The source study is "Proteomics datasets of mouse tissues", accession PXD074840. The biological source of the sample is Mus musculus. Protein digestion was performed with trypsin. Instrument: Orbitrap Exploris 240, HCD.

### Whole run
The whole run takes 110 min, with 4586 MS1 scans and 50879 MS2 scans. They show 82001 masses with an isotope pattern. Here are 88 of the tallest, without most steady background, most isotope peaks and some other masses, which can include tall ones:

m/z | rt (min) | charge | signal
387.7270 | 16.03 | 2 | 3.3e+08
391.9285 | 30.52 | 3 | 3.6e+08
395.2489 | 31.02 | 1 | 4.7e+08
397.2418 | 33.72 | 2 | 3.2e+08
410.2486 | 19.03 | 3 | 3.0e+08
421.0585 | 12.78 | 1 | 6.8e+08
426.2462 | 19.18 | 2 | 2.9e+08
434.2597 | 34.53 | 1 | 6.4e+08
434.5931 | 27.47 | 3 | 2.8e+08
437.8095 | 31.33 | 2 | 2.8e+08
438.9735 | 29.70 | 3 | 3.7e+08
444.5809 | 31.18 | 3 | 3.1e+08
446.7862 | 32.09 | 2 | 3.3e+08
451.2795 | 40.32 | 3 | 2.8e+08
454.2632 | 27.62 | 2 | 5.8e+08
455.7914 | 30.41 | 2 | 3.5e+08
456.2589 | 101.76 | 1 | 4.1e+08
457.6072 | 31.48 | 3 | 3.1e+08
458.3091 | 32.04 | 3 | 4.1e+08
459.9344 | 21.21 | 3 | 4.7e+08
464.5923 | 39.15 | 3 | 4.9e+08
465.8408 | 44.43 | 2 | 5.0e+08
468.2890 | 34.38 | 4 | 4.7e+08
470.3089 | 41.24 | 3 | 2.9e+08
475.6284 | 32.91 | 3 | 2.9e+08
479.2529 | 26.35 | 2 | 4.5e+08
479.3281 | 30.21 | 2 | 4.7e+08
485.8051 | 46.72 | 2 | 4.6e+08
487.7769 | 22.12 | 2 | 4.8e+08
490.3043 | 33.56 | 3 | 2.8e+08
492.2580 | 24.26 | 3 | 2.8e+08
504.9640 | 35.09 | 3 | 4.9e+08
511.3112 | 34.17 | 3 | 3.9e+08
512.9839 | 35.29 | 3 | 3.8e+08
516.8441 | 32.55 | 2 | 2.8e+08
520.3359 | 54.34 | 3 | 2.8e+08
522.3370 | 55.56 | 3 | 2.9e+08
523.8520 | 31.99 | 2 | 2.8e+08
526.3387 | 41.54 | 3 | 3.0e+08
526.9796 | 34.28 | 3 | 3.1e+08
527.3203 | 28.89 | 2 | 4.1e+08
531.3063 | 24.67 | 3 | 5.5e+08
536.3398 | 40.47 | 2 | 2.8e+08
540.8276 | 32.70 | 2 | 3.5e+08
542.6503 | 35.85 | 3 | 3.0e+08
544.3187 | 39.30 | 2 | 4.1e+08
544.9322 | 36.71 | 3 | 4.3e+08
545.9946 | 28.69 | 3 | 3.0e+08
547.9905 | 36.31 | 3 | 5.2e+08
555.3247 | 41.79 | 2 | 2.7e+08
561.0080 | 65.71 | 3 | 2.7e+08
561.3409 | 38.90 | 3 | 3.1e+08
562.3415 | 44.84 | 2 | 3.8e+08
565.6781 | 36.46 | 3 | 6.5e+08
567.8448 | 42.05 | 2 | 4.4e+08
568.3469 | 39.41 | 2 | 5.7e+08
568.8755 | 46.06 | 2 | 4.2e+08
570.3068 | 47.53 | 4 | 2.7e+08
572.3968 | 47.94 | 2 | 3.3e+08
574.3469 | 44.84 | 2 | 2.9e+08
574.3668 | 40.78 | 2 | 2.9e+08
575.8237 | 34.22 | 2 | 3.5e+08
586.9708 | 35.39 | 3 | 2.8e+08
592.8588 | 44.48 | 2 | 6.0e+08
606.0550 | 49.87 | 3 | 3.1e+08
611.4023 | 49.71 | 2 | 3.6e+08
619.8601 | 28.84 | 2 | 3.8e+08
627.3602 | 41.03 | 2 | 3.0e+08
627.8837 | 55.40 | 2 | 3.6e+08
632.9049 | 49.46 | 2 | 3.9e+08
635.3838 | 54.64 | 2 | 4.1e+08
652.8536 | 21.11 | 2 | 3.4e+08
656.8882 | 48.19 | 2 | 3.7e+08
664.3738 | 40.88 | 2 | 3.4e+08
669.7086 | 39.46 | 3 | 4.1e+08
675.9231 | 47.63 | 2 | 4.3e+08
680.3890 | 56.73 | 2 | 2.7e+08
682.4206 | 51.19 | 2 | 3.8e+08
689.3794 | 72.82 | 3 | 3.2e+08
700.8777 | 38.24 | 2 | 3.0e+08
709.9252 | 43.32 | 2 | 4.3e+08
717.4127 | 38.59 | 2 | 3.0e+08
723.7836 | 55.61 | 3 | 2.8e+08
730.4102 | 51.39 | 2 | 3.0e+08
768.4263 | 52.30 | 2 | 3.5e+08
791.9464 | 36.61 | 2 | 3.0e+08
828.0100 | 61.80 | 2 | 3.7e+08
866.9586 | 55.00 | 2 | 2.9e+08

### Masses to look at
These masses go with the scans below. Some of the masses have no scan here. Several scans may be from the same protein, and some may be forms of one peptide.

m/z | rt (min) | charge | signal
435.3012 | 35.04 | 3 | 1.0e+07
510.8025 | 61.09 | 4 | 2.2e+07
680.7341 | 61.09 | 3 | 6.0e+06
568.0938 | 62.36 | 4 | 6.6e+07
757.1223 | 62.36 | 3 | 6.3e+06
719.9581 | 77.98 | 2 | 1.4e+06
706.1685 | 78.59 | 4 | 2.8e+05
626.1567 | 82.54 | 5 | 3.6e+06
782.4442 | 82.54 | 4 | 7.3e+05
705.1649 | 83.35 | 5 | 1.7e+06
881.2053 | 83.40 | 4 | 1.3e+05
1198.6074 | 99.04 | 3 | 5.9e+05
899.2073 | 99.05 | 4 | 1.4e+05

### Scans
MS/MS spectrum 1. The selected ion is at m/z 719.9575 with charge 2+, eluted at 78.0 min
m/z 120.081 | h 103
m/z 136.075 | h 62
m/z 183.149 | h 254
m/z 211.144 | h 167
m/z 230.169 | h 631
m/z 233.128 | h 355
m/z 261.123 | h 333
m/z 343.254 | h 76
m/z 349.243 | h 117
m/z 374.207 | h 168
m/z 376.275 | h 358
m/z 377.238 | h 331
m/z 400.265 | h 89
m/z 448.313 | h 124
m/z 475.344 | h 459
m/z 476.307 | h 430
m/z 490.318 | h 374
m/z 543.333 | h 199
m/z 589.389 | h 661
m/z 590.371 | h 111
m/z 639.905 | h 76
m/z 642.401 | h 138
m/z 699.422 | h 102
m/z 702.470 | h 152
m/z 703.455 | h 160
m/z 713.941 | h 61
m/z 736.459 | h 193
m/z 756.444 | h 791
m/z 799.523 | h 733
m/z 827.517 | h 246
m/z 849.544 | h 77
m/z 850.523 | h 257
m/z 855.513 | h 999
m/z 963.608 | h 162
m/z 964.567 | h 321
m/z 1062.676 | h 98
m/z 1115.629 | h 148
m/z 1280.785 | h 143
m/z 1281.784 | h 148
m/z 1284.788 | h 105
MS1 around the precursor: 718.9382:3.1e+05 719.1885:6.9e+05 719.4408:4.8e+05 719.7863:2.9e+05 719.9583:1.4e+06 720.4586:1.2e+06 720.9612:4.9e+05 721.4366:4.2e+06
Shortlist:
- (+229.16)-FVIFLDVK(+229.16) [confident, 99%]
From: Alpha-crystallin A chain (Cryaa, P24622)
Ions assigned:
m/z 120.081 | h 103 | assignment Imm-F
m/z 136.075 | h 62 | assignment ?
m/z 183.149 | h 254 | assignment ?
m/z 211.144 | h 167 | assignment ?
m/z 230.169 | h 631 | assignment tag ion
m/z 233.128 | h 355 | assignment ?
m/z 261.123 | h 333 | assignment ?
m/z 343.254 | h 76 | assignment ?
m/z 349.243 | h 117 | assignment a1
m/z 374.207 | h 168 | assignment ?
m/z 376.275 | h 358 | assignment y1
m/z 377.238 | h 331 | assignment b1
m/z 400.265 | h 89 | assignment ?
m/z 448.313 | h 124 | assignment a2
m/z 475.344 | h 459 | assignment y2
m/z 476.307 | h 430 | assignment b2
m/z 490.318 | h 374 | assignment ?
m/z 543.333 | h 199 | assignment ?
m/z 589.389 | h 661 | assignment b3
m/z 590.371 | h 111 | assignment y3
m/z 639.905 | h 76 | assignment ?
m/z 642.401 | h 138 | assignment ?
m/z 699.422 | h 102 | assignment ?
m/z 702.470 | h 152 | assignment ?
m/z 703.455 | h 160 | assignment y4
m/z 713.941 | h 61 | assignment ?
m/z 736.459 | h 193 | assignment b4
m/z 756.444 | h 791 | assignment ?
m/z 799.523 | h 733 | assignment ?
m/z 827.517 | h 246 | assignment ?
m/z 849.544 | h 77 | assignment b5
m/z 850.523 | h 257 | assignment y5
m/z 855.513 | h 999 | assignment ?
m/z 963.608 | h 162 | assignment y6
m/z 964.567 | h 321 | assignment b6
m/z 1062.676 | h 98 | assignment y7
m/z 1115.629 | h 148 | assignment ?
m/z 1280.785 | h 143 | assignment ?
m/z 1281.784 | h 148 | assignment ?
m/z 1284.788 | h 105 | assignment ?

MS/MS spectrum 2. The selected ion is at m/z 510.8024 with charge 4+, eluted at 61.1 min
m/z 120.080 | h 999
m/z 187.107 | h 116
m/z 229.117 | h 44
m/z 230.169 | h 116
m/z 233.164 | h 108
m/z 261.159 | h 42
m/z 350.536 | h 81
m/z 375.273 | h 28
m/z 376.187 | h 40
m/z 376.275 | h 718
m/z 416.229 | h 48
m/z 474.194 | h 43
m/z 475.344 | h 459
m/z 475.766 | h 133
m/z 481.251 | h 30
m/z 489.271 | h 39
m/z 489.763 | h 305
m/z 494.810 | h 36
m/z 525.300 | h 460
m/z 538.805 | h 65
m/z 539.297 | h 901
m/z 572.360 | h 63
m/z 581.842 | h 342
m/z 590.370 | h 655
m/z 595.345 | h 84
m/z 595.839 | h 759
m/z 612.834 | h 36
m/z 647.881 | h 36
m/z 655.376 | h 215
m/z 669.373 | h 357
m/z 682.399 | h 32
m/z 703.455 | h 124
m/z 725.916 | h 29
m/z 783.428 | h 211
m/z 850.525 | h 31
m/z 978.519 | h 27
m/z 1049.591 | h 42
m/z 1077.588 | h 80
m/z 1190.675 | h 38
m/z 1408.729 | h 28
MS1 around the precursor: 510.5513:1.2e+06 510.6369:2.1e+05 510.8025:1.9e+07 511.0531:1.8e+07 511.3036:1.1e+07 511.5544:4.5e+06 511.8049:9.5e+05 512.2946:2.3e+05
Relative to scan 1, this peptide measures about 601.28 Da heavier. The peaks in common include scan 1's y1, y2, y3, y4 and y5. Moved by the same mass: that scan's b1 to 978.519 (b6 here), b2 to 1077.588 (b7 here), b3 to 1190.675 (b8 here).
Shortlist:
- SDRDK(+229.16)FVIFLDVK(+229.16) [confident, 99%]
From: Alpha-crystallin A chain (Cryaa, P24622)
Ions assigned:
m/z 120.080 | h 999 | assignment Imm-F
m/z 187.107 | h 116 | assignment ?
m/z 229.117 | h 44 | assignment int(LD)
m/z 230.169 | h 116 | assignment tag ion
m/z 233.164 | h 108 | assignment int(IF-28)
m/z 261.159 | h 42 | assignment int(IF)
m/z 350.536 | h 81 | assignment ?
m/z 375.273 | h 28 | assignment ?
m/z 376.187 | h 40 | assignment int(FLD)
m/z 376.275 | h 718 | assignment y1
m/z 416.229 | h 48 | assignment b5^2
m/z 474.194 | h 43 | assignment b4
m/z 475.344 | h 459 | assignment y2
m/z 475.766 | h 133 | assignment ?
m/z 481.251 | h 30 | assignment b6-17^2
m/z 489.271 | h 39 | assignment int(IFLD)
m/z 489.763 | h 305 | assignment b6^2
m/z 494.810 | h 36 | assignment ?
m/z 525.300 | h 460 | assignment ?
m/z 538.805 | h 65 | assignment ?
m/z 539.297 | h 901 | assignment b7^2
m/z 572.360 | h 63 | assignment y3-18
m/z 581.842 | h 342 | assignment ?
m/z 590.370 | h 655 | assignment y3
m/z 595.345 | h 84 | assignment ?
m/z 595.839 | h 759 | assignment b8^2
m/z 612.834 | h 36 | assignment ?
m/z 647.881 | h 36 | assignment ?
m/z 655.376 | h 215 | assignment ?
m/z 669.373 | h 357 | assignment b9^2
m/z 682.399 | h 32 | assignment ?
m/z 703.455 | h 124 | assignment y4
m/z 725.916 | h 29 | assignment b10^2
m/z 783.428 | h 211 | assignment b11^2
m/z 850.525 | h 31 | assignment y5
m/z 978.519 | h 27 | assignment b6
m/z 1049.591 | h 42 | assignment a7
m/z 1077.588 | h 80 | assignment b7
m/z 1190.675 | h 38 | assignment b8
m/z 1408.729 | h 28 | assignment ?

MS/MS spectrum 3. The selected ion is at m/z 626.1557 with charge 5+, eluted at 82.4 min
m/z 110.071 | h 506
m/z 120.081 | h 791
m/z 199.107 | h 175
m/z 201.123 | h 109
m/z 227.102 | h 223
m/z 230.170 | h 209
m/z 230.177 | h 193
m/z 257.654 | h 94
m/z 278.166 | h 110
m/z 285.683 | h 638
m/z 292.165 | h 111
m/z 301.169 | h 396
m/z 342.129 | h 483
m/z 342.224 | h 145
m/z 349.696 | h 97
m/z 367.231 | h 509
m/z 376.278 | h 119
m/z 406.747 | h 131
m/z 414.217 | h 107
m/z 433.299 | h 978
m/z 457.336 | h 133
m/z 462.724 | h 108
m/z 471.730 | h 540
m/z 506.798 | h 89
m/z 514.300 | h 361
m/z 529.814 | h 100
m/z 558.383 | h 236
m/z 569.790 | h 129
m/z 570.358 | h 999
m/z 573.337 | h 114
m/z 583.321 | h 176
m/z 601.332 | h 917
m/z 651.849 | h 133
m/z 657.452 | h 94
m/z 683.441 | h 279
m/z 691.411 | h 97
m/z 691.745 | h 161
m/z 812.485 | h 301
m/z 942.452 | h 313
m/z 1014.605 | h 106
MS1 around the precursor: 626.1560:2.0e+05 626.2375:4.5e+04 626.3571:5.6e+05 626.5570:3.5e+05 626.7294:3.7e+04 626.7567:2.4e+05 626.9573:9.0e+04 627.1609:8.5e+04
Shortlist:
- (+229.16)-HFSPEDLTVK(+229.16)VLEDFVEIHGK(+229.16) [confident, 99%]
From: Alpha-crystallin A chain (Cryaa, P24622)
Ions assigned:
m/z 110.071 | h 506 | assignment Imm-H
m/z 120.081 | h 791 | assignment Imm-F
m/z 199.107 | h 175 | assignment int(PE-28)
m/z 201.123 | h 109 | assignment int(TV)
m/z 227.102 | h 223 | assignment int(PE)
m/z 230.170 | h 209 | assignment tag ion
m/z 230.177 | h 193 | assignment ?
m/z 257.654 | h 94 | assignment b2^2
m/z 278.166 | h 110 | assignment ?
m/z 285.683 | h 638 | assignment y3^2
m/z 292.165 | h 111 | assignment b3-18^2
m/z 301.169 | h 396 | assignment b3^2
m/z 342.129 | h 483 | assignment int(PED)
m/z 342.224 | h 145 | assignment y4^2
m/z 349.696 | h 97 | assignment b4^2
m/z 367.231 | h 509 | assignment b1
m/z 376.278 | h 119 | assignment y1
m/z 406.747 | h 131 | assignment y5^2
m/z 414.217 | h 107 | assignment b5^2
m/z 433.299 | h 978 | assignment y2
m/z 457.336 | h 133 | assignment int(VK(+229.16))
m/z 462.724 | h 108 | assignment b6-18^2
m/z 471.730 | h 540 | assignment b6^2
m/z 506.798 | h 89 | assignment ?
m/z 514.300 | h 361 | assignment b2
m/z 529.814 | h 100 | assignment y7^2
m/z 558.383 | h 236 | assignment int(TVK(+229.16))
m/z 569.790 | h 129 | assignment b8-18^2
m/z 570.358 | h 999 | assignment y3
m/z 573.337 | h 114 | assignment a3
m/z 583.321 | h 176 | assignment b3-18
m/z 601.332 | h 917 | assignment b3
m/z 651.849 | h 133 | assignment y9^2
m/z 657.452 | h 94 | assignment int(TVK(+229.16)V)
m/z 683.441 | h 279 | assignment y4
m/z 691.411 | h 97 | assignment y14^3
m/z 691.745 | h 161 | assignment y14^3 M+1
m/z 812.485 | h 301 | assignment y5
m/z 942.452 | h 313 | assignment b6
m/z 1014.605 | h 106 | assignment ?

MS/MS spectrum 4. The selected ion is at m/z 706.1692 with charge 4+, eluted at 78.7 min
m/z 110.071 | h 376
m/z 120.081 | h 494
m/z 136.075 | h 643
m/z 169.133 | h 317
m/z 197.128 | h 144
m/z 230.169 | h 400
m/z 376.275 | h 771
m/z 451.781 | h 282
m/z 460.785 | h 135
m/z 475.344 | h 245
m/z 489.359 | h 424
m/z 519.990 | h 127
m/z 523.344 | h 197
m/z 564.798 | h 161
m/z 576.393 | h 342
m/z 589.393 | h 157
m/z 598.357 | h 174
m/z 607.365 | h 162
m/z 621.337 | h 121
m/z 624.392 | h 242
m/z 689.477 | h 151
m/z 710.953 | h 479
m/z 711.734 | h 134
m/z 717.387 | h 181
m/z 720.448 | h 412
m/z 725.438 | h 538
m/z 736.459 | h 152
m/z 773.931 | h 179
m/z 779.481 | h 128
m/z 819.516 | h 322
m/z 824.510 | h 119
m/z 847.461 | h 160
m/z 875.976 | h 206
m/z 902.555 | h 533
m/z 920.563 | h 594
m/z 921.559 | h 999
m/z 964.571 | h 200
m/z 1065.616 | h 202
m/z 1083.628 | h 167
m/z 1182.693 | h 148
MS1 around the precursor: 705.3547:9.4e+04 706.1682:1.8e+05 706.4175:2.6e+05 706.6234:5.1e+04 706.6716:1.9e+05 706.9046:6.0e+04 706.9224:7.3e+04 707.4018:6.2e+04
Relative to scan 1, the neutral mass is about 1382.75 Da heavier. Shared peaks include that scan's b3, b4, b6, y1 and y2.
Shortlist:
- (+229.16)-FVIFLDVK(+229.16)HFSPEDLTVK(+229.16) [confident, 99%]
From: Alpha-crystallin A chain (Cryaa, P24622)
Ions assigned:
m/z 110.071 | h 376 | assignment Imm-H
m/z 120.081 | h 494 | assignment Imm-F
m/z 136.075 | h 643 | assignment ?
m/z 169.133 | h 317 | assignment ?
m/z 197.128 | h 144 | assignment ?
m/z 230.169 | h 400 | assignment tag ion
m/z 376.275 | h 771 | assignment y1
m/z 451.781 | h 282 | assignment ?
m/z 460.785 | h 135 | assignment ?
m/z 475.344 | h 245 | assignment y2
m/z 489.359 | h 424 | assignment ?
m/z 519.990 | h 127 | assignment b9^3
m/z 523.344 | h 197 | assignment ?
m/z 564.798 | h 161 | assignment ?
m/z 576.393 | h 342 | assignment y3
m/z 589.393 | h 157 | assignment b3
m/z 598.357 | h 174 | assignment ?
m/z 607.365 | h 162 | assignment ?
m/z 621.337 | h 121 | assignment ?
m/z 624.392 | h 242 | assignment ?
m/z 689.477 | h 151 | assignment y4
m/z 710.953 | h 479 | assignment b8^2
m/z 711.734 | h 134 | assignment b14^3
m/z 717.387 | h 181 | assignment ?
m/z 720.448 | h 412 | assignment ?
m/z 725.438 | h 538 | assignment ?
m/z 736.459 | h 152 | assignment b4
m/z 773.931 | h 179 | assignment ?
m/z 779.481 | h 128 | assignment b9^2
m/z 819.516 | h 322 | assignment ?
m/z 824.510 | h 119 | assignment ?
m/z 847.461 | h 160 | assignment ?
m/z 875.976 | h 206 | assignment ?
m/z 902.555 | h 533 | assignment ?
m/z 920.563 | h 594 | assignment ?
m/z 921.559 | h 999 | assignment ?
m/z 964.571 | h 200 | assignment b6
m/z 1065.616 | h 202 | assignment ?
m/z 1083.628 | h 167 | assignment ?
m/z 1182.693 | h 148 | assignment ?

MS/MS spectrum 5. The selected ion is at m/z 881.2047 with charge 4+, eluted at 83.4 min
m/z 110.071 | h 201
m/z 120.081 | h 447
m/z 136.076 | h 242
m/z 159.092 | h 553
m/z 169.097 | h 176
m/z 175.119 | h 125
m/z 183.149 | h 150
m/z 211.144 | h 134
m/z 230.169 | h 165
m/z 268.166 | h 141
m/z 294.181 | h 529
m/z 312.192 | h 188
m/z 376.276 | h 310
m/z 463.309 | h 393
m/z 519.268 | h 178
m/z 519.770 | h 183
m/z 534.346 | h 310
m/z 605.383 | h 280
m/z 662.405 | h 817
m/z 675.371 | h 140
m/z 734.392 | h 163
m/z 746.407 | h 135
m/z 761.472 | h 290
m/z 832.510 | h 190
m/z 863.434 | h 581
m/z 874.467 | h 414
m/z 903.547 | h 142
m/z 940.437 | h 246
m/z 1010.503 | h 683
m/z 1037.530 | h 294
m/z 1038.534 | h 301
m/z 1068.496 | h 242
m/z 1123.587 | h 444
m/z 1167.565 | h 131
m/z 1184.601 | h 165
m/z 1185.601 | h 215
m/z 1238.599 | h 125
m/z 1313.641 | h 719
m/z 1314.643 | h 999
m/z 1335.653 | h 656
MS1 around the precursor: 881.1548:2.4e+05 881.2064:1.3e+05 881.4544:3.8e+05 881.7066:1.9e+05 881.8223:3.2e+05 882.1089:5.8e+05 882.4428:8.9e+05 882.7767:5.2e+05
Shortlist:
- (+229.16)-TVLDSGISELMTHMWFVMHQPHAGNPK(+229.16) [tentative, 60%]
From: Alpha-crystallin A chain (Cryaa, P24622), if the peptide is right
Ions assigned:
m/z 110.071 | h 201 | assignment Imm-H
m/z 120.081 | h 447 | assignment Imm-F
m/z 136.076 | h 242 | assignment ?
m/z 159.092 | h 553 | assignment Imm-W
m/z 169.097 | h 176 | assignment ?
m/z 175.119 | h 125 | assignment ?
m/z 183.149 | h 150 | assignment ?
m/z 211.144 | h 134 | assignment ?
m/z 230.169 | h 165 | assignment tag ion
m/z 268.166 | h 141 | assignment ?
m/z 294.181 | h 529 | assignment ?
m/z 312.192 | h 188 | assignment ?
m/z 376.276 | h 310 | assignment y1
m/z 463.309 | h 393 | assignment ?
m/z 519.268 | h 178 | assignment ?
m/z 519.770 | h 183 | assignment ?
m/z 534.346 | h 310 | assignment ?
m/z 605.383 | h 280 | assignment ?
m/z 662.405 | h 817 | assignment ?
m/z 675.371 | h 140 | assignment ?
m/z 734.392 | h 163 | assignment ?
m/z 746.407 | h 135 | assignment ?
m/z 761.472 | h 290 | assignment ?
m/z 832.510 | h 190 | assignment ?
m/z 863.434 | h 581 | assignment ?
m/z 874.467 | h 414 | assignment ?
m/z 903.547 | h 142 | assignment ?
m/z 940.437 | h 246 | assignment ?
m/z 1010.503 | h 683 | assignment ?
m/z 1037.530 | h 294 | assignment ?
m/z 1038.534 | h 301 | assignment ?
m/z 1068.496 | h 242 | assignment ?
m/z 1123.587 | h 444 | assignment ?
m/z 1167.565 | h 131 | assignment ?
m/z 1184.601 | h 165 | assignment ?
m/z 1185.601 | h 215 | assignment ?
m/z 1238.599 | h 125 | assignment ?
m/z 1313.641 | h 719 | assignment ?
m/z 1314.643 | h 999 | assignment ?
m/z 1335.653 | h 656 | assignment b21^2
Probable second peptide in the scan: (+229.16)-EFVEEFIWPAVQSSALYEDR (3+, m/z 882.11): y1 175.119, b4 734.392, b5 863.434, y8 940.437, b6 1010.503, y9 1068.496, b7 1123.587, y10 1167.565, y11 1238.599

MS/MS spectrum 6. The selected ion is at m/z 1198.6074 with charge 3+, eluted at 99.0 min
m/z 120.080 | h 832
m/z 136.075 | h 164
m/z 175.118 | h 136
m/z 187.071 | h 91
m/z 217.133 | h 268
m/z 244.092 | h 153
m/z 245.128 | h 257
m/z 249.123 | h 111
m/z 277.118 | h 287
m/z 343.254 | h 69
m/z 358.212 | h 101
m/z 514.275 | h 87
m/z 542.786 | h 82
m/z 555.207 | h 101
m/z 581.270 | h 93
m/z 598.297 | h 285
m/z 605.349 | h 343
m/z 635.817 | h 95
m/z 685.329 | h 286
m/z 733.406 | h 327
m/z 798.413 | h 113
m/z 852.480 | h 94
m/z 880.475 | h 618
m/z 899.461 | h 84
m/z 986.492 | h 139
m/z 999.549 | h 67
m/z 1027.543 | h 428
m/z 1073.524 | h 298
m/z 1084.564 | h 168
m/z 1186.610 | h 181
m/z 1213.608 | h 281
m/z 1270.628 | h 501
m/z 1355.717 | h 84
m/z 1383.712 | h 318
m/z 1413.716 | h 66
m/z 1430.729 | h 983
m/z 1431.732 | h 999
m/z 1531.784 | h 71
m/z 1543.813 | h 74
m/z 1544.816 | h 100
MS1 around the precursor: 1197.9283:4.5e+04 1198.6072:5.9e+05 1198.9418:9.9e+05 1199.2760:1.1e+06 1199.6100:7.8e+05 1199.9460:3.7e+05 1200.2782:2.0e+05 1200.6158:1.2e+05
Shortlist:
- (+229.16)-LFDQFFGEGLFEYDLLPFLSSTISPYYR [confident, 99%]
From: Alpha-crystallin A chain (Cryaa, P24622)
Ions assigned:
m/z 120.080 | h 832 | assignment Imm-F
m/z 136.075 | h 164 | assignment Imm-Y
m/z 175.118 | h 136 | assignment y1
m/z 187.071 | h 91 | assignment int(GE)
m/z 217.133 | h 268 | assignment int(PF-28)
m/z 244.092 | h 153 | assignment int(DQ)
m/z 245.128 | h 257 | assignment int(PF)
m/z 249.123 | h 111 | assignment int(FE-28)
m/z 277.118 | h 287 | assignment int(FE)
m/z 343.254 | h 69 | assignment b1
m/z 358.212 | h 101 | assignment int(LPF)
m/z 514.275 | h 87 | assignment ?
m/z 542.786 | h 82 | assignment ?
m/z 555.207 | h 101 | assignment int(FEYD)
m/z 581.270 | h 93 | assignment y4-17
m/z 598.297 | h 285 | assignment y4
m/z 605.349 | h 343 | assignment b3
m/z 635.817 | h 95 | assignment ?
m/z 685.329 | h 286 | assignment y5
m/z 733.406 | h 327 | assignment b4
m/z 798.413 | h 113 | assignment y6
m/z 852.480 | h 94 | assignment a5
m/z 880.475 | h 618 | assignment b5
m/z 899.461 | h 84 | assignment y7
m/z 986.492 | h 139 | assignment y8
m/z 999.549 | h 67 | assignment a6
m/z 1027.543 | h 428 | assignment b6
m/z 1073.524 | h 298 | assignment y9
m/z 1084.564 | h 168 | assignment b7
m/z 1186.610 | h 181 | assignment y10
m/z 1213.608 | h 281 | assignment b8
m/z 1270.628 | h 501 | assignment b9
m/z 1355.717 | h 84 | assignment a10
m/z 1383.712 | h 318 | assignment b10
m/z 1413.716 | h 66 | assignment ?
m/z 1430.729 | h 983 | assignment y12
m/z 1431.732 | h 999 | assignment y12 M+1
m/z 1531.784 | h 71 | assignment ?
m/z 1543.813 | h 74 | assignment y13
m/z 1544.816 | h 100 | assignment y13 M+1

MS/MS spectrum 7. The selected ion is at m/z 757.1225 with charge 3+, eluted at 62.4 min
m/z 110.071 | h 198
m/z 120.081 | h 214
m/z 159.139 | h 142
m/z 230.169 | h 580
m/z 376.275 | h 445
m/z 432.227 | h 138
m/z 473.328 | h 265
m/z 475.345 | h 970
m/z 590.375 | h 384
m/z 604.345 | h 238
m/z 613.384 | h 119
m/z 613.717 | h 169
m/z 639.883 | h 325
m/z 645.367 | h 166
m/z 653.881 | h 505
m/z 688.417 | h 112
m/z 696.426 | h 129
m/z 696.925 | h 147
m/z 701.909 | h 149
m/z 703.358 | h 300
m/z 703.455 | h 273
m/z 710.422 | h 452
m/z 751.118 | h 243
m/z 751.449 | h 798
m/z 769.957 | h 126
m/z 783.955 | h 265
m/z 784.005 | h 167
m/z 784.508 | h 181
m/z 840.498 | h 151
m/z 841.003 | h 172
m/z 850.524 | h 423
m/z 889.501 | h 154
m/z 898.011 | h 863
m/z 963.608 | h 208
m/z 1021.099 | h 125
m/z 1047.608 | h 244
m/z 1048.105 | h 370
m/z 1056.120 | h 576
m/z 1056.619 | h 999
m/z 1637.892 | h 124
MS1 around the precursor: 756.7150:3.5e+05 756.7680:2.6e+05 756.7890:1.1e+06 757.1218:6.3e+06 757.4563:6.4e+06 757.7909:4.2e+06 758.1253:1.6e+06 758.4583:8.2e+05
Compared with scan 2, the neutral mass is about 229.17 Da heavier. Recurring here: scan 2's y1, y2, y3, y4 and y5. Shifted by that mass, divided by the ion's charge: scan 2's b4 to 703.358, b6^2 to 604.345, b7^2 to 653.881, b8^2 to 710.422, b9^2 to 783.955.
Shortlist:
- (+229.16)-SDRDK(+229.16)FVIFLDVK(+229.16) [confident, 99%]
From: Alpha-crystallin A chain (Cryaa, P24622)
Ions assigned:
m/z 110.071 | h 198 | assignment ?
m/z 120.081 | h 214 | assignment Imm-F
m/z 159.139 | h 142 | assignment ?
m/z 230.169 | h 580 | assignment tag ion
m/z 376.275 | h 445 | assignment y1
m/z 432.227 | h 138 | assignment b2
m/z 473.328 | h 265 | assignment ?
m/z 475.345 | h 970 | assignment y2
m/z 590.375 | h 384 | assignment y3
m/z 604.345 | h 238 | assignment b6^2
m/z 613.384 | h 119 | assignment y11^3
m/z 613.717 | h 169 | assignment y11^3 M+1
m/z 639.883 | h 325 | assignment ?
m/z 645.367 | h 166 | assignment b7-17^2
m/z 653.881 | h 505 | assignment b7^2
m/z 688.417 | h 112 | assignment ?
m/z 696.426 | h 129 | assignment ?
m/z 696.925 | h 147 | assignment ?
m/z 701.909 | h 149 | assignment b8-17^2
m/z 703.358 | h 300 | assignment b4
m/z 703.455 | h 273 | assignment y4
m/z 710.422 | h 452 | assignment b8^2
m/z 751.118 | h 243 | assignment p-18^3
m/z 751.449 | h 798 | assignment p-17^3
m/z 769.957 | h 126 | assignment ?
m/z 783.955 | h 265 | assignment b9^2
m/z 784.005 | h 167 | assignment y9^2
m/z 784.508 | h 181 | assignment y9^2 M+1
m/z 840.498 | h 151 | assignment b10^2
m/z 841.003 | h 172 | assignment b10^2 M+1
m/z 850.524 | h 423 | assignment y5
m/z 889.501 | h 154 | assignment b11-17^2
m/z 898.011 | h 863 | assignment b11^2
m/z 963.608 | h 208 | assignment y6
m/z 1021.099 | h 125 | assignment ?
m/z 1047.608 | h 244 | assignment ?
m/z 1048.105 | h 370 | assignment ?
m/z 1056.120 | h 576 | assignment ?
m/z 1056.619 | h 999 | assignment ?
m/z 1637.892 | h 124 | assignment ?

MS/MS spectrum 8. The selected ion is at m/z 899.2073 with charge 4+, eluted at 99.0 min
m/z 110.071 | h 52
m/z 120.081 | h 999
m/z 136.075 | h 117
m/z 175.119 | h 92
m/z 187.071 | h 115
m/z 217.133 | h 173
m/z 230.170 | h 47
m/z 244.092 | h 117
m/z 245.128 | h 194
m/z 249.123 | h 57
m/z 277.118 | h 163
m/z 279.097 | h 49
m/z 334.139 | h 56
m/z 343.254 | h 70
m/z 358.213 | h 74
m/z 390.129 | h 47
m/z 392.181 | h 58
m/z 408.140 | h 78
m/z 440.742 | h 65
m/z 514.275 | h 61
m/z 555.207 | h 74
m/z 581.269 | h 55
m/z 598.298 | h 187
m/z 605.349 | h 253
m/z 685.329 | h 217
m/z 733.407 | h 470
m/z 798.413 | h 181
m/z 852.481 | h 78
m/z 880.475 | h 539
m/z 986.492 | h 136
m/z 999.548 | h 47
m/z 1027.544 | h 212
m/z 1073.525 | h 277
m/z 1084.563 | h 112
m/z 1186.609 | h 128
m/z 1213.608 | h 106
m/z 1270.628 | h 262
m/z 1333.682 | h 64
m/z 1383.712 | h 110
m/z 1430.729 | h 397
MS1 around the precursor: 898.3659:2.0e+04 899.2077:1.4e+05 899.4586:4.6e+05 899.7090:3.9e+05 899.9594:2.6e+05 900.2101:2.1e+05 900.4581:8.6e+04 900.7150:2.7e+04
Same neutral mass as scan 6, at another charge and at about the same time. The peaks in common include scan 6's y1, y4, y5, y6, y8, y9, y10 and y12.
Shortlist:
- (+229.16)-LFDQFFGEGLFEYDLLPFLSSTISPYYR [confident, 99%]
From: Alpha-crystallin A chain (Cryaa, P24622)
Ions assigned:
m/z 110.071 | h 52 | assignment ?
m/z 120.081 | h 999 | assignment Imm-F
m/z 136.075 | h 117 | assignment Imm-Y
m/z 175.119 | h 92 | assignment y1
m/z 187.071 | h 115 | assignment int(GE)
m/z 217.133 | h 173 | assignment int(PF-28)
m/z 230.170 | h 47 | assignment tag ion
m/z 244.092 | h 117 | assignment int(DQ)
m/z 245.128 | h 194 | assignment int(PF)
m/z 249.123 | h 57 | assignment int(FE-28)
m/z 277.118 | h 163 | assignment int(FE)
m/z 279.097 | h 49 | assignment int(YD)
m/z 334.139 | h 56 | assignment int(FGE)
m/z 343.254 | h 70 | assignment b1
m/z 358.213 | h 74 | assignment int(LPF)
m/z 390.129 | h 47 | assignment int(EYD-18)
m/z 392.181 | h 58 | assignment int(YDL)
m/z 408.140 | h 78 | assignment int(EYD)
m/z 440.742 | h 65 | assignment ?
m/z 514.275 | h 61 | assignment ?
m/z 555.207 | h 74 | assignment int(FEYD)
m/z 581.269 | h 55 | assignment y4-17
m/z 598.298 | h 187 | assignment y4
m/z 605.349 | h 253 | assignment b3
m/z 685.329 | h 217 | assignment y5
m/z 733.407 | h 470 | assignment b4
m/z 798.413 | h 181 | assignment y6
m/z 852.481 | h 78 | assignment a5
m/z 880.475 | h 539 | assignment b5
m/z 986.492 | h 136 | assignment y8
m/z 999.548 | h 47 | assignment a6
m/z 1027.544 | h 212 | assignment b6
m/z 1073.525 | h 277 | assignment y9
m/z 1084.563 | h 112 | assignment b7
m/z 1186.609 | h 128 | assignment y10
m/z 1213.608 | h 106 | assignment b8
m/z 1270.628 | h 262 | assignment b9
m/z 1333.682 | h 64 | assignment y11
m/z 1383.712 | h 110 | assignment b10
m/z 1430.729 | h 397 | assignment y12

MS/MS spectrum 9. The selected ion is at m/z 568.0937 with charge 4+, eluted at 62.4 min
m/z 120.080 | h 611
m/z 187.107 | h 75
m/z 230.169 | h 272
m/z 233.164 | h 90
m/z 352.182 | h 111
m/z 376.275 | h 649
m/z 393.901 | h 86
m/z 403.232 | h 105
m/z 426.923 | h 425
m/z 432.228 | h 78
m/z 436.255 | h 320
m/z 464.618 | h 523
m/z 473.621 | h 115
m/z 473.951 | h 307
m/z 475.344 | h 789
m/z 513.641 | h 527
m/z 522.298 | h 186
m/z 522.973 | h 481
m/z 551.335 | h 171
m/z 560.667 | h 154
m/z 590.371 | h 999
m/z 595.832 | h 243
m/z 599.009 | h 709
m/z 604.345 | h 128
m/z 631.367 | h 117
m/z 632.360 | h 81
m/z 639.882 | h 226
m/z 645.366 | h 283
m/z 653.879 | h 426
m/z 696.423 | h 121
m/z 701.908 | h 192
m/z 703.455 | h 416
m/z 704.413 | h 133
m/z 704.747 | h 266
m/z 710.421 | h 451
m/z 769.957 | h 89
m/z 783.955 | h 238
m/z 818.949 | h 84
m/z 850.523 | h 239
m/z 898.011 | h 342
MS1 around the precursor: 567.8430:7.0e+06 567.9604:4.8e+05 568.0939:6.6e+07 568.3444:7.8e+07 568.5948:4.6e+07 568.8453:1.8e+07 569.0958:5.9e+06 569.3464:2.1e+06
The same neutral mass as scan 7, at another charge and at about the same time. Recurring here: that scan's b8^2, b9^2, b11^2, y1, y2, y3, y4 and y5.
Shortlist:
- (+229.16)-SDRDK(+229.16)FVIFLDVK(+229.16) [confident, 99%]
From: Alpha-crystallin A chain (Cryaa, P24622)
Ions assigned:
m/z 120.080 | h 611 | assignment Imm-F
m/z 187.107 | h 75 | assignment ?
m/z 230.169 | h 272 | assignment tag ion
m/z 233.164 | h 90 | assignment ?
m/z 352.182 | h 111 | assignment b4^2
m/z 376.275 | h 649 | assignment y1
m/z 393.901 | h 86 | assignment ?
m/z 403.232 | h 105 | assignment b6^3
m/z 426.923 | h 425 | assignment ?
m/z 432.228 | h 78 | assignment b2
m/z 436.255 | h 320 | assignment b7^3
m/z 464.618 | h 523 | assignment ?
m/z 473.621 | h 115 | assignment ?
m/z 473.951 | h 307 | assignment b8^3
m/z 475.344 | h 789 | assignment y2
m/z 513.641 | h 527 | assignment ?
m/z 522.298 | h 186 | assignment b5-17^2
m/z 522.973 | h 481 | assignment b9^3
m/z 551.335 | h 171 | assignment ?
m/z 560.667 | h 154 | assignment b10^3
m/z 590.371 | h 999 | assignment y3
m/z 595.832 | h 243 | assignment b6-17^2
m/z 599.009 | h 709 | assignment b11^3
m/z 604.345 | h 128 | assignment b6^2
m/z 631.367 | h 117 | assignment ?
m/z 632.360 | h 81 | assignment ?
m/z 639.882 | h 226 | assignment ?
m/z 645.366 | h 283 | assignment b7-17^2
m/z 653.879 | h 426 | assignment b7^2
m/z 696.423 | h 121 | assignment ?
m/z 701.908 | h 192 | assignment b8-17^2
m/z 703.455 | h 416 | assignment y4
m/z 704.413 | h 133 | assignment ?
m/z 704.747 | h 266 | assignment ?
m/z 710.421 | h 451 | assignment b8^2
m/z 769.957 | h 89 | assignment ?
m/z 783.955 | h 238 | assignment b9^2
m/z 818.949 | h 84 | assignment ?
m/z 850.523 | h 239 | assignment y5
m/z 898.011 | h 342 | assignment b11^2

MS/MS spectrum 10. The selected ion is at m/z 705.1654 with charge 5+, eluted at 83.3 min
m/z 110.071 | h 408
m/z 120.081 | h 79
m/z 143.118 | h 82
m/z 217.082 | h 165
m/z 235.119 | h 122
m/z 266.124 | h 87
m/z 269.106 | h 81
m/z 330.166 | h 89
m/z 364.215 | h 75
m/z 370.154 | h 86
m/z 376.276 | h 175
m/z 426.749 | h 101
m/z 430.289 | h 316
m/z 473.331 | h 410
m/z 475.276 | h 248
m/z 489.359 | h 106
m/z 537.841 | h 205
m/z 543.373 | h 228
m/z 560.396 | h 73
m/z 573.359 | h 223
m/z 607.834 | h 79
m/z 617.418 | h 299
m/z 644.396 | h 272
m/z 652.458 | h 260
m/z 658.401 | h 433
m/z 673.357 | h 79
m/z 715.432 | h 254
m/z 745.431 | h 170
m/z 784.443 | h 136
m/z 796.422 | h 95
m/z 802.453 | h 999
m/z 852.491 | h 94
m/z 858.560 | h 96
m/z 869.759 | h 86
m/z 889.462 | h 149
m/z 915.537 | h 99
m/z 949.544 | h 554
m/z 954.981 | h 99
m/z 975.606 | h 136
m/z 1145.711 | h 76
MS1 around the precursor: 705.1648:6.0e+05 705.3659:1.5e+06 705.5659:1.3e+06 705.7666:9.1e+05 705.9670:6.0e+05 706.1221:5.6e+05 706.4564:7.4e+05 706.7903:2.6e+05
Shortlist:
- (+229.16)-TVLDSGISELMTHMWFVMHQPHAGNPK(+229.16) [confident, 99%]
From: Alpha-crystallin A chain (Cryaa, P24622)
Ions assigned:
m/z 110.071 | h 408 | assignment Imm-H
m/z 120.081 | h 79 | assignment Imm-F
m/z 143.118 | h 82 | assignment ?
m/z 217.082 | h 165 | assignment int(SE)
m/z 235.119 | h 122 | assignment int(PH)
m/z 266.124 | h 87 | assignment int(HQ)
m/z 269.106 | h 81 | assignment int(HM)
m/z 330.166 | h 89 | assignment int(ISE)
m/z 364.215 | h 75 | assignment ?
m/z 370.154 | h 86 | assignment int(MTH)
m/z 376.276 | h 175 | assignment y1
m/z 426.749 | h 101 | assignment y6^2
m/z 430.289 | h 316 | assignment b2
m/z 473.331 | h 410 | assignment y2
m/z 475.276 | h 248 | assignment y7^2
m/z 489.359 | h 106 | assignment ?
m/z 537.841 | h 205 | assignment ?
m/z 543.373 | h 228 | assignment b3
m/z 560.396 | h 73 | assignment ?
m/z 573.359 | h 223 | assignment ?
m/z 607.834 | h 79 | assignment y9^2
m/z 617.418 | h 299 | assignment ?
m/z 644.396 | h 272 | assignment y4
m/z 652.458 | h 260 | assignment ?
m/z 658.401 | h 433 | assignment b4
m/z 673.357 | h 79 | assignment y10^2
m/z 715.432 | h 254 | assignment y5
m/z 745.431 | h 170 | assignment b5
m/z 784.443 | h 136 | assignment b6-18
m/z 796.422 | h 95 | assignment y12^2
m/z 802.453 | h 999 | assignment b6
m/z 852.491 | h 94 | assignment y6
m/z 858.560 | h 96 | assignment ?
m/z 869.759 | h 86 | assignment y20^3
m/z 889.462 | h 149 | assignment y13^2
m/z 915.537 | h 99 | assignment b7
m/z 949.544 | h 554 | assignment y7
m/z 954.981 | h 99 | assignment y14^2
m/z 975.606 | h 136 | assignment ?
m/z 1145.711 | h 76 | assignment ?

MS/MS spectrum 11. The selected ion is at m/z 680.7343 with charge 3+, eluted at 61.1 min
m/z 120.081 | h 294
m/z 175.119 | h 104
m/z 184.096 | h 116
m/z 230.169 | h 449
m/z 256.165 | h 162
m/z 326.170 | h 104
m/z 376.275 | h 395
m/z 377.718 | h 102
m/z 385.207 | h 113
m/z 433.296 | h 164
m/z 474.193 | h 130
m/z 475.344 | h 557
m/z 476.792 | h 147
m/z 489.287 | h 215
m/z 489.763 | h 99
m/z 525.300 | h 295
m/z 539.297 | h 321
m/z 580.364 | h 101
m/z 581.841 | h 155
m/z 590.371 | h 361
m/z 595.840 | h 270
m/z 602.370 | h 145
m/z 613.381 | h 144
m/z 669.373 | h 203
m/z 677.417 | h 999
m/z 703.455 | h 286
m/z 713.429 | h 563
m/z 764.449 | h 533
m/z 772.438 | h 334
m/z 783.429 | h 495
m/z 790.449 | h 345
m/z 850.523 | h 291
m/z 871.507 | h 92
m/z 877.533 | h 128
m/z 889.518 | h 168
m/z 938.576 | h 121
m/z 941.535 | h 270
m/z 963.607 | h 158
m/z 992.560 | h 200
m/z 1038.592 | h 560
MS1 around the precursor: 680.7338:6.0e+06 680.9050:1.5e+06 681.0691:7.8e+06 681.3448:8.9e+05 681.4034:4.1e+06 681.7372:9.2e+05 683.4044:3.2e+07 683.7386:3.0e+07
The same neutral mass as scan 2, at another charge and at about the same time. Shared peaks include scan 2's b8^2, b9^2, b11^2, y1, y2, y3, y4 and y5.
Shortlist:
- SDRDK(+229.16)FVIFLDVK(+229.16) [confident, 99%]
From: Alpha-crystallin A chain (Cryaa, P24622)
Ions assigned:
m/z 120.081 | h 294 | assignment Imm-F
m/z 175.119 | h 104 | assignment ?
m/z 184.096 | h 116 | assignment ?
m/z 230.169 | h 449 | assignment tag ion
m/z 256.165 | h 162 | assignment ?
m/z 326.170 | h 104 | assignment ?
m/z 376.275 | h 395 | assignment y1
m/z 377.718 | h 102 | assignment ?
m/z 385.207 | h 113 | assignment ?
m/z 433.296 | h 164 | assignment ?
m/z 474.193 | h 130 | assignment b4
m/z 475.344 | h 557 | assignment y2
m/z 476.792 | h 147 | assignment ?
m/z 489.287 | h 215 | assignment ?
m/z 489.763 | h 99 | assignment b6^2
m/z 525.300 | h 295 | assignment ?
m/z 539.297 | h 321 | assignment b7^2
m/z 580.364 | h 101 | assignment ?
m/z 581.841 | h 155 | assignment ?
m/z 590.371 | h 361 | assignment y3
m/z 595.840 | h 270 | assignment b8^2
m/z 602.370 | h 145 | assignment ?
m/z 613.381 | h 144 | assignment y11^3
m/z 669.373 | h 203 | assignment b9^2
m/z 677.417 | h 999 | assignment ?
m/z 703.455 | h 286 | assignment y4
m/z 713.429 | h 563 | assignment ?
m/z 764.449 | h 533 | assignment ?
m/z 772.438 | h 334 | assignment ?
m/z 783.429 | h 495 | assignment b11^2
m/z 790.449 | h 345 | assignment ?
m/z 850.523 | h 291 | assignment y5
m/z 871.507 | h 92 | assignment ?
m/z 877.533 | h 128 | assignment ?
m/z 889.518 | h 168 | assignment ?
m/z 938.576 | h 121 | assignment ?
m/z 941.535 | h 270 | assignment ?
m/z 963.607 | h 158 | assignment y6
m/z 992.560 | h 200 | assignment ?
m/z 1038.592 | h 560 | assignment ?

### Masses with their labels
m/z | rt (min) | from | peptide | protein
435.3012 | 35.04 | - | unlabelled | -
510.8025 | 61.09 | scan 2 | SDRDK(+229.16)FVIFLDVK(+229.16) | Cryaa
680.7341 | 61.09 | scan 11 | SDRDK(+229.16)FVIFLDVK(+229.16) | Cryaa
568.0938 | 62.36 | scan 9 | (+229.16)-SDRDK(+229.16)FVIFLDVK(+229.16) | Cryaa
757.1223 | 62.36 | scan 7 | (+229.16)-SDRDK(+229.16)FVIFLDVK(+229.16) | Cryaa
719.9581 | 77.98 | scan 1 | (+229.16)-FVIFLDVK(+229.16) | Cryaa
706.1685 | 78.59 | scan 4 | (+229.16)-FVIFLDVK(+229.16)HFSPEDLTVK(+229.16) | Cryaa
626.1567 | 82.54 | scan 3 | (+229.16)-HFSPEDLTVK(+229.16)VLEDFVEIHGK(+229.16) | Cryaa
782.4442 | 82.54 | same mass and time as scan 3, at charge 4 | (+229.16)-HFSPEDLTVK(+229.16)VLEDFVEIHGK(+229.16) | Cryaa
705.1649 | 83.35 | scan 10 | (+229.16)-TVLDSGISELMTHMWFVMHQPHAGNPK(+229.16) | Cryaa
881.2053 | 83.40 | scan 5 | (+229.16)-TVLDSGISELMTHMWFVMHQPHAGNPK(+229.16) (uncertain) | Cryaa, if the peptide is right
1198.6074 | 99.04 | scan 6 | (+229.16)-LFDQFFGEGLFEYDLLPFLSSTISPYYR | Cryaa
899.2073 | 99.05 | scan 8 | (+229.16)-LFDQFFGEGLFEYDLLPFLSSTISPYYR | Cryaa

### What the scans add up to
- Scans 1, 2, 3, 4, 6, 7, 8, 9, 10 and 11: 6 peptides of Alpha-crystallin A chain (Cryaa, P24622). These scans cover residues 22-49, 55-81 and 89-122 of its 196 residues. Scan 5 may belong here too.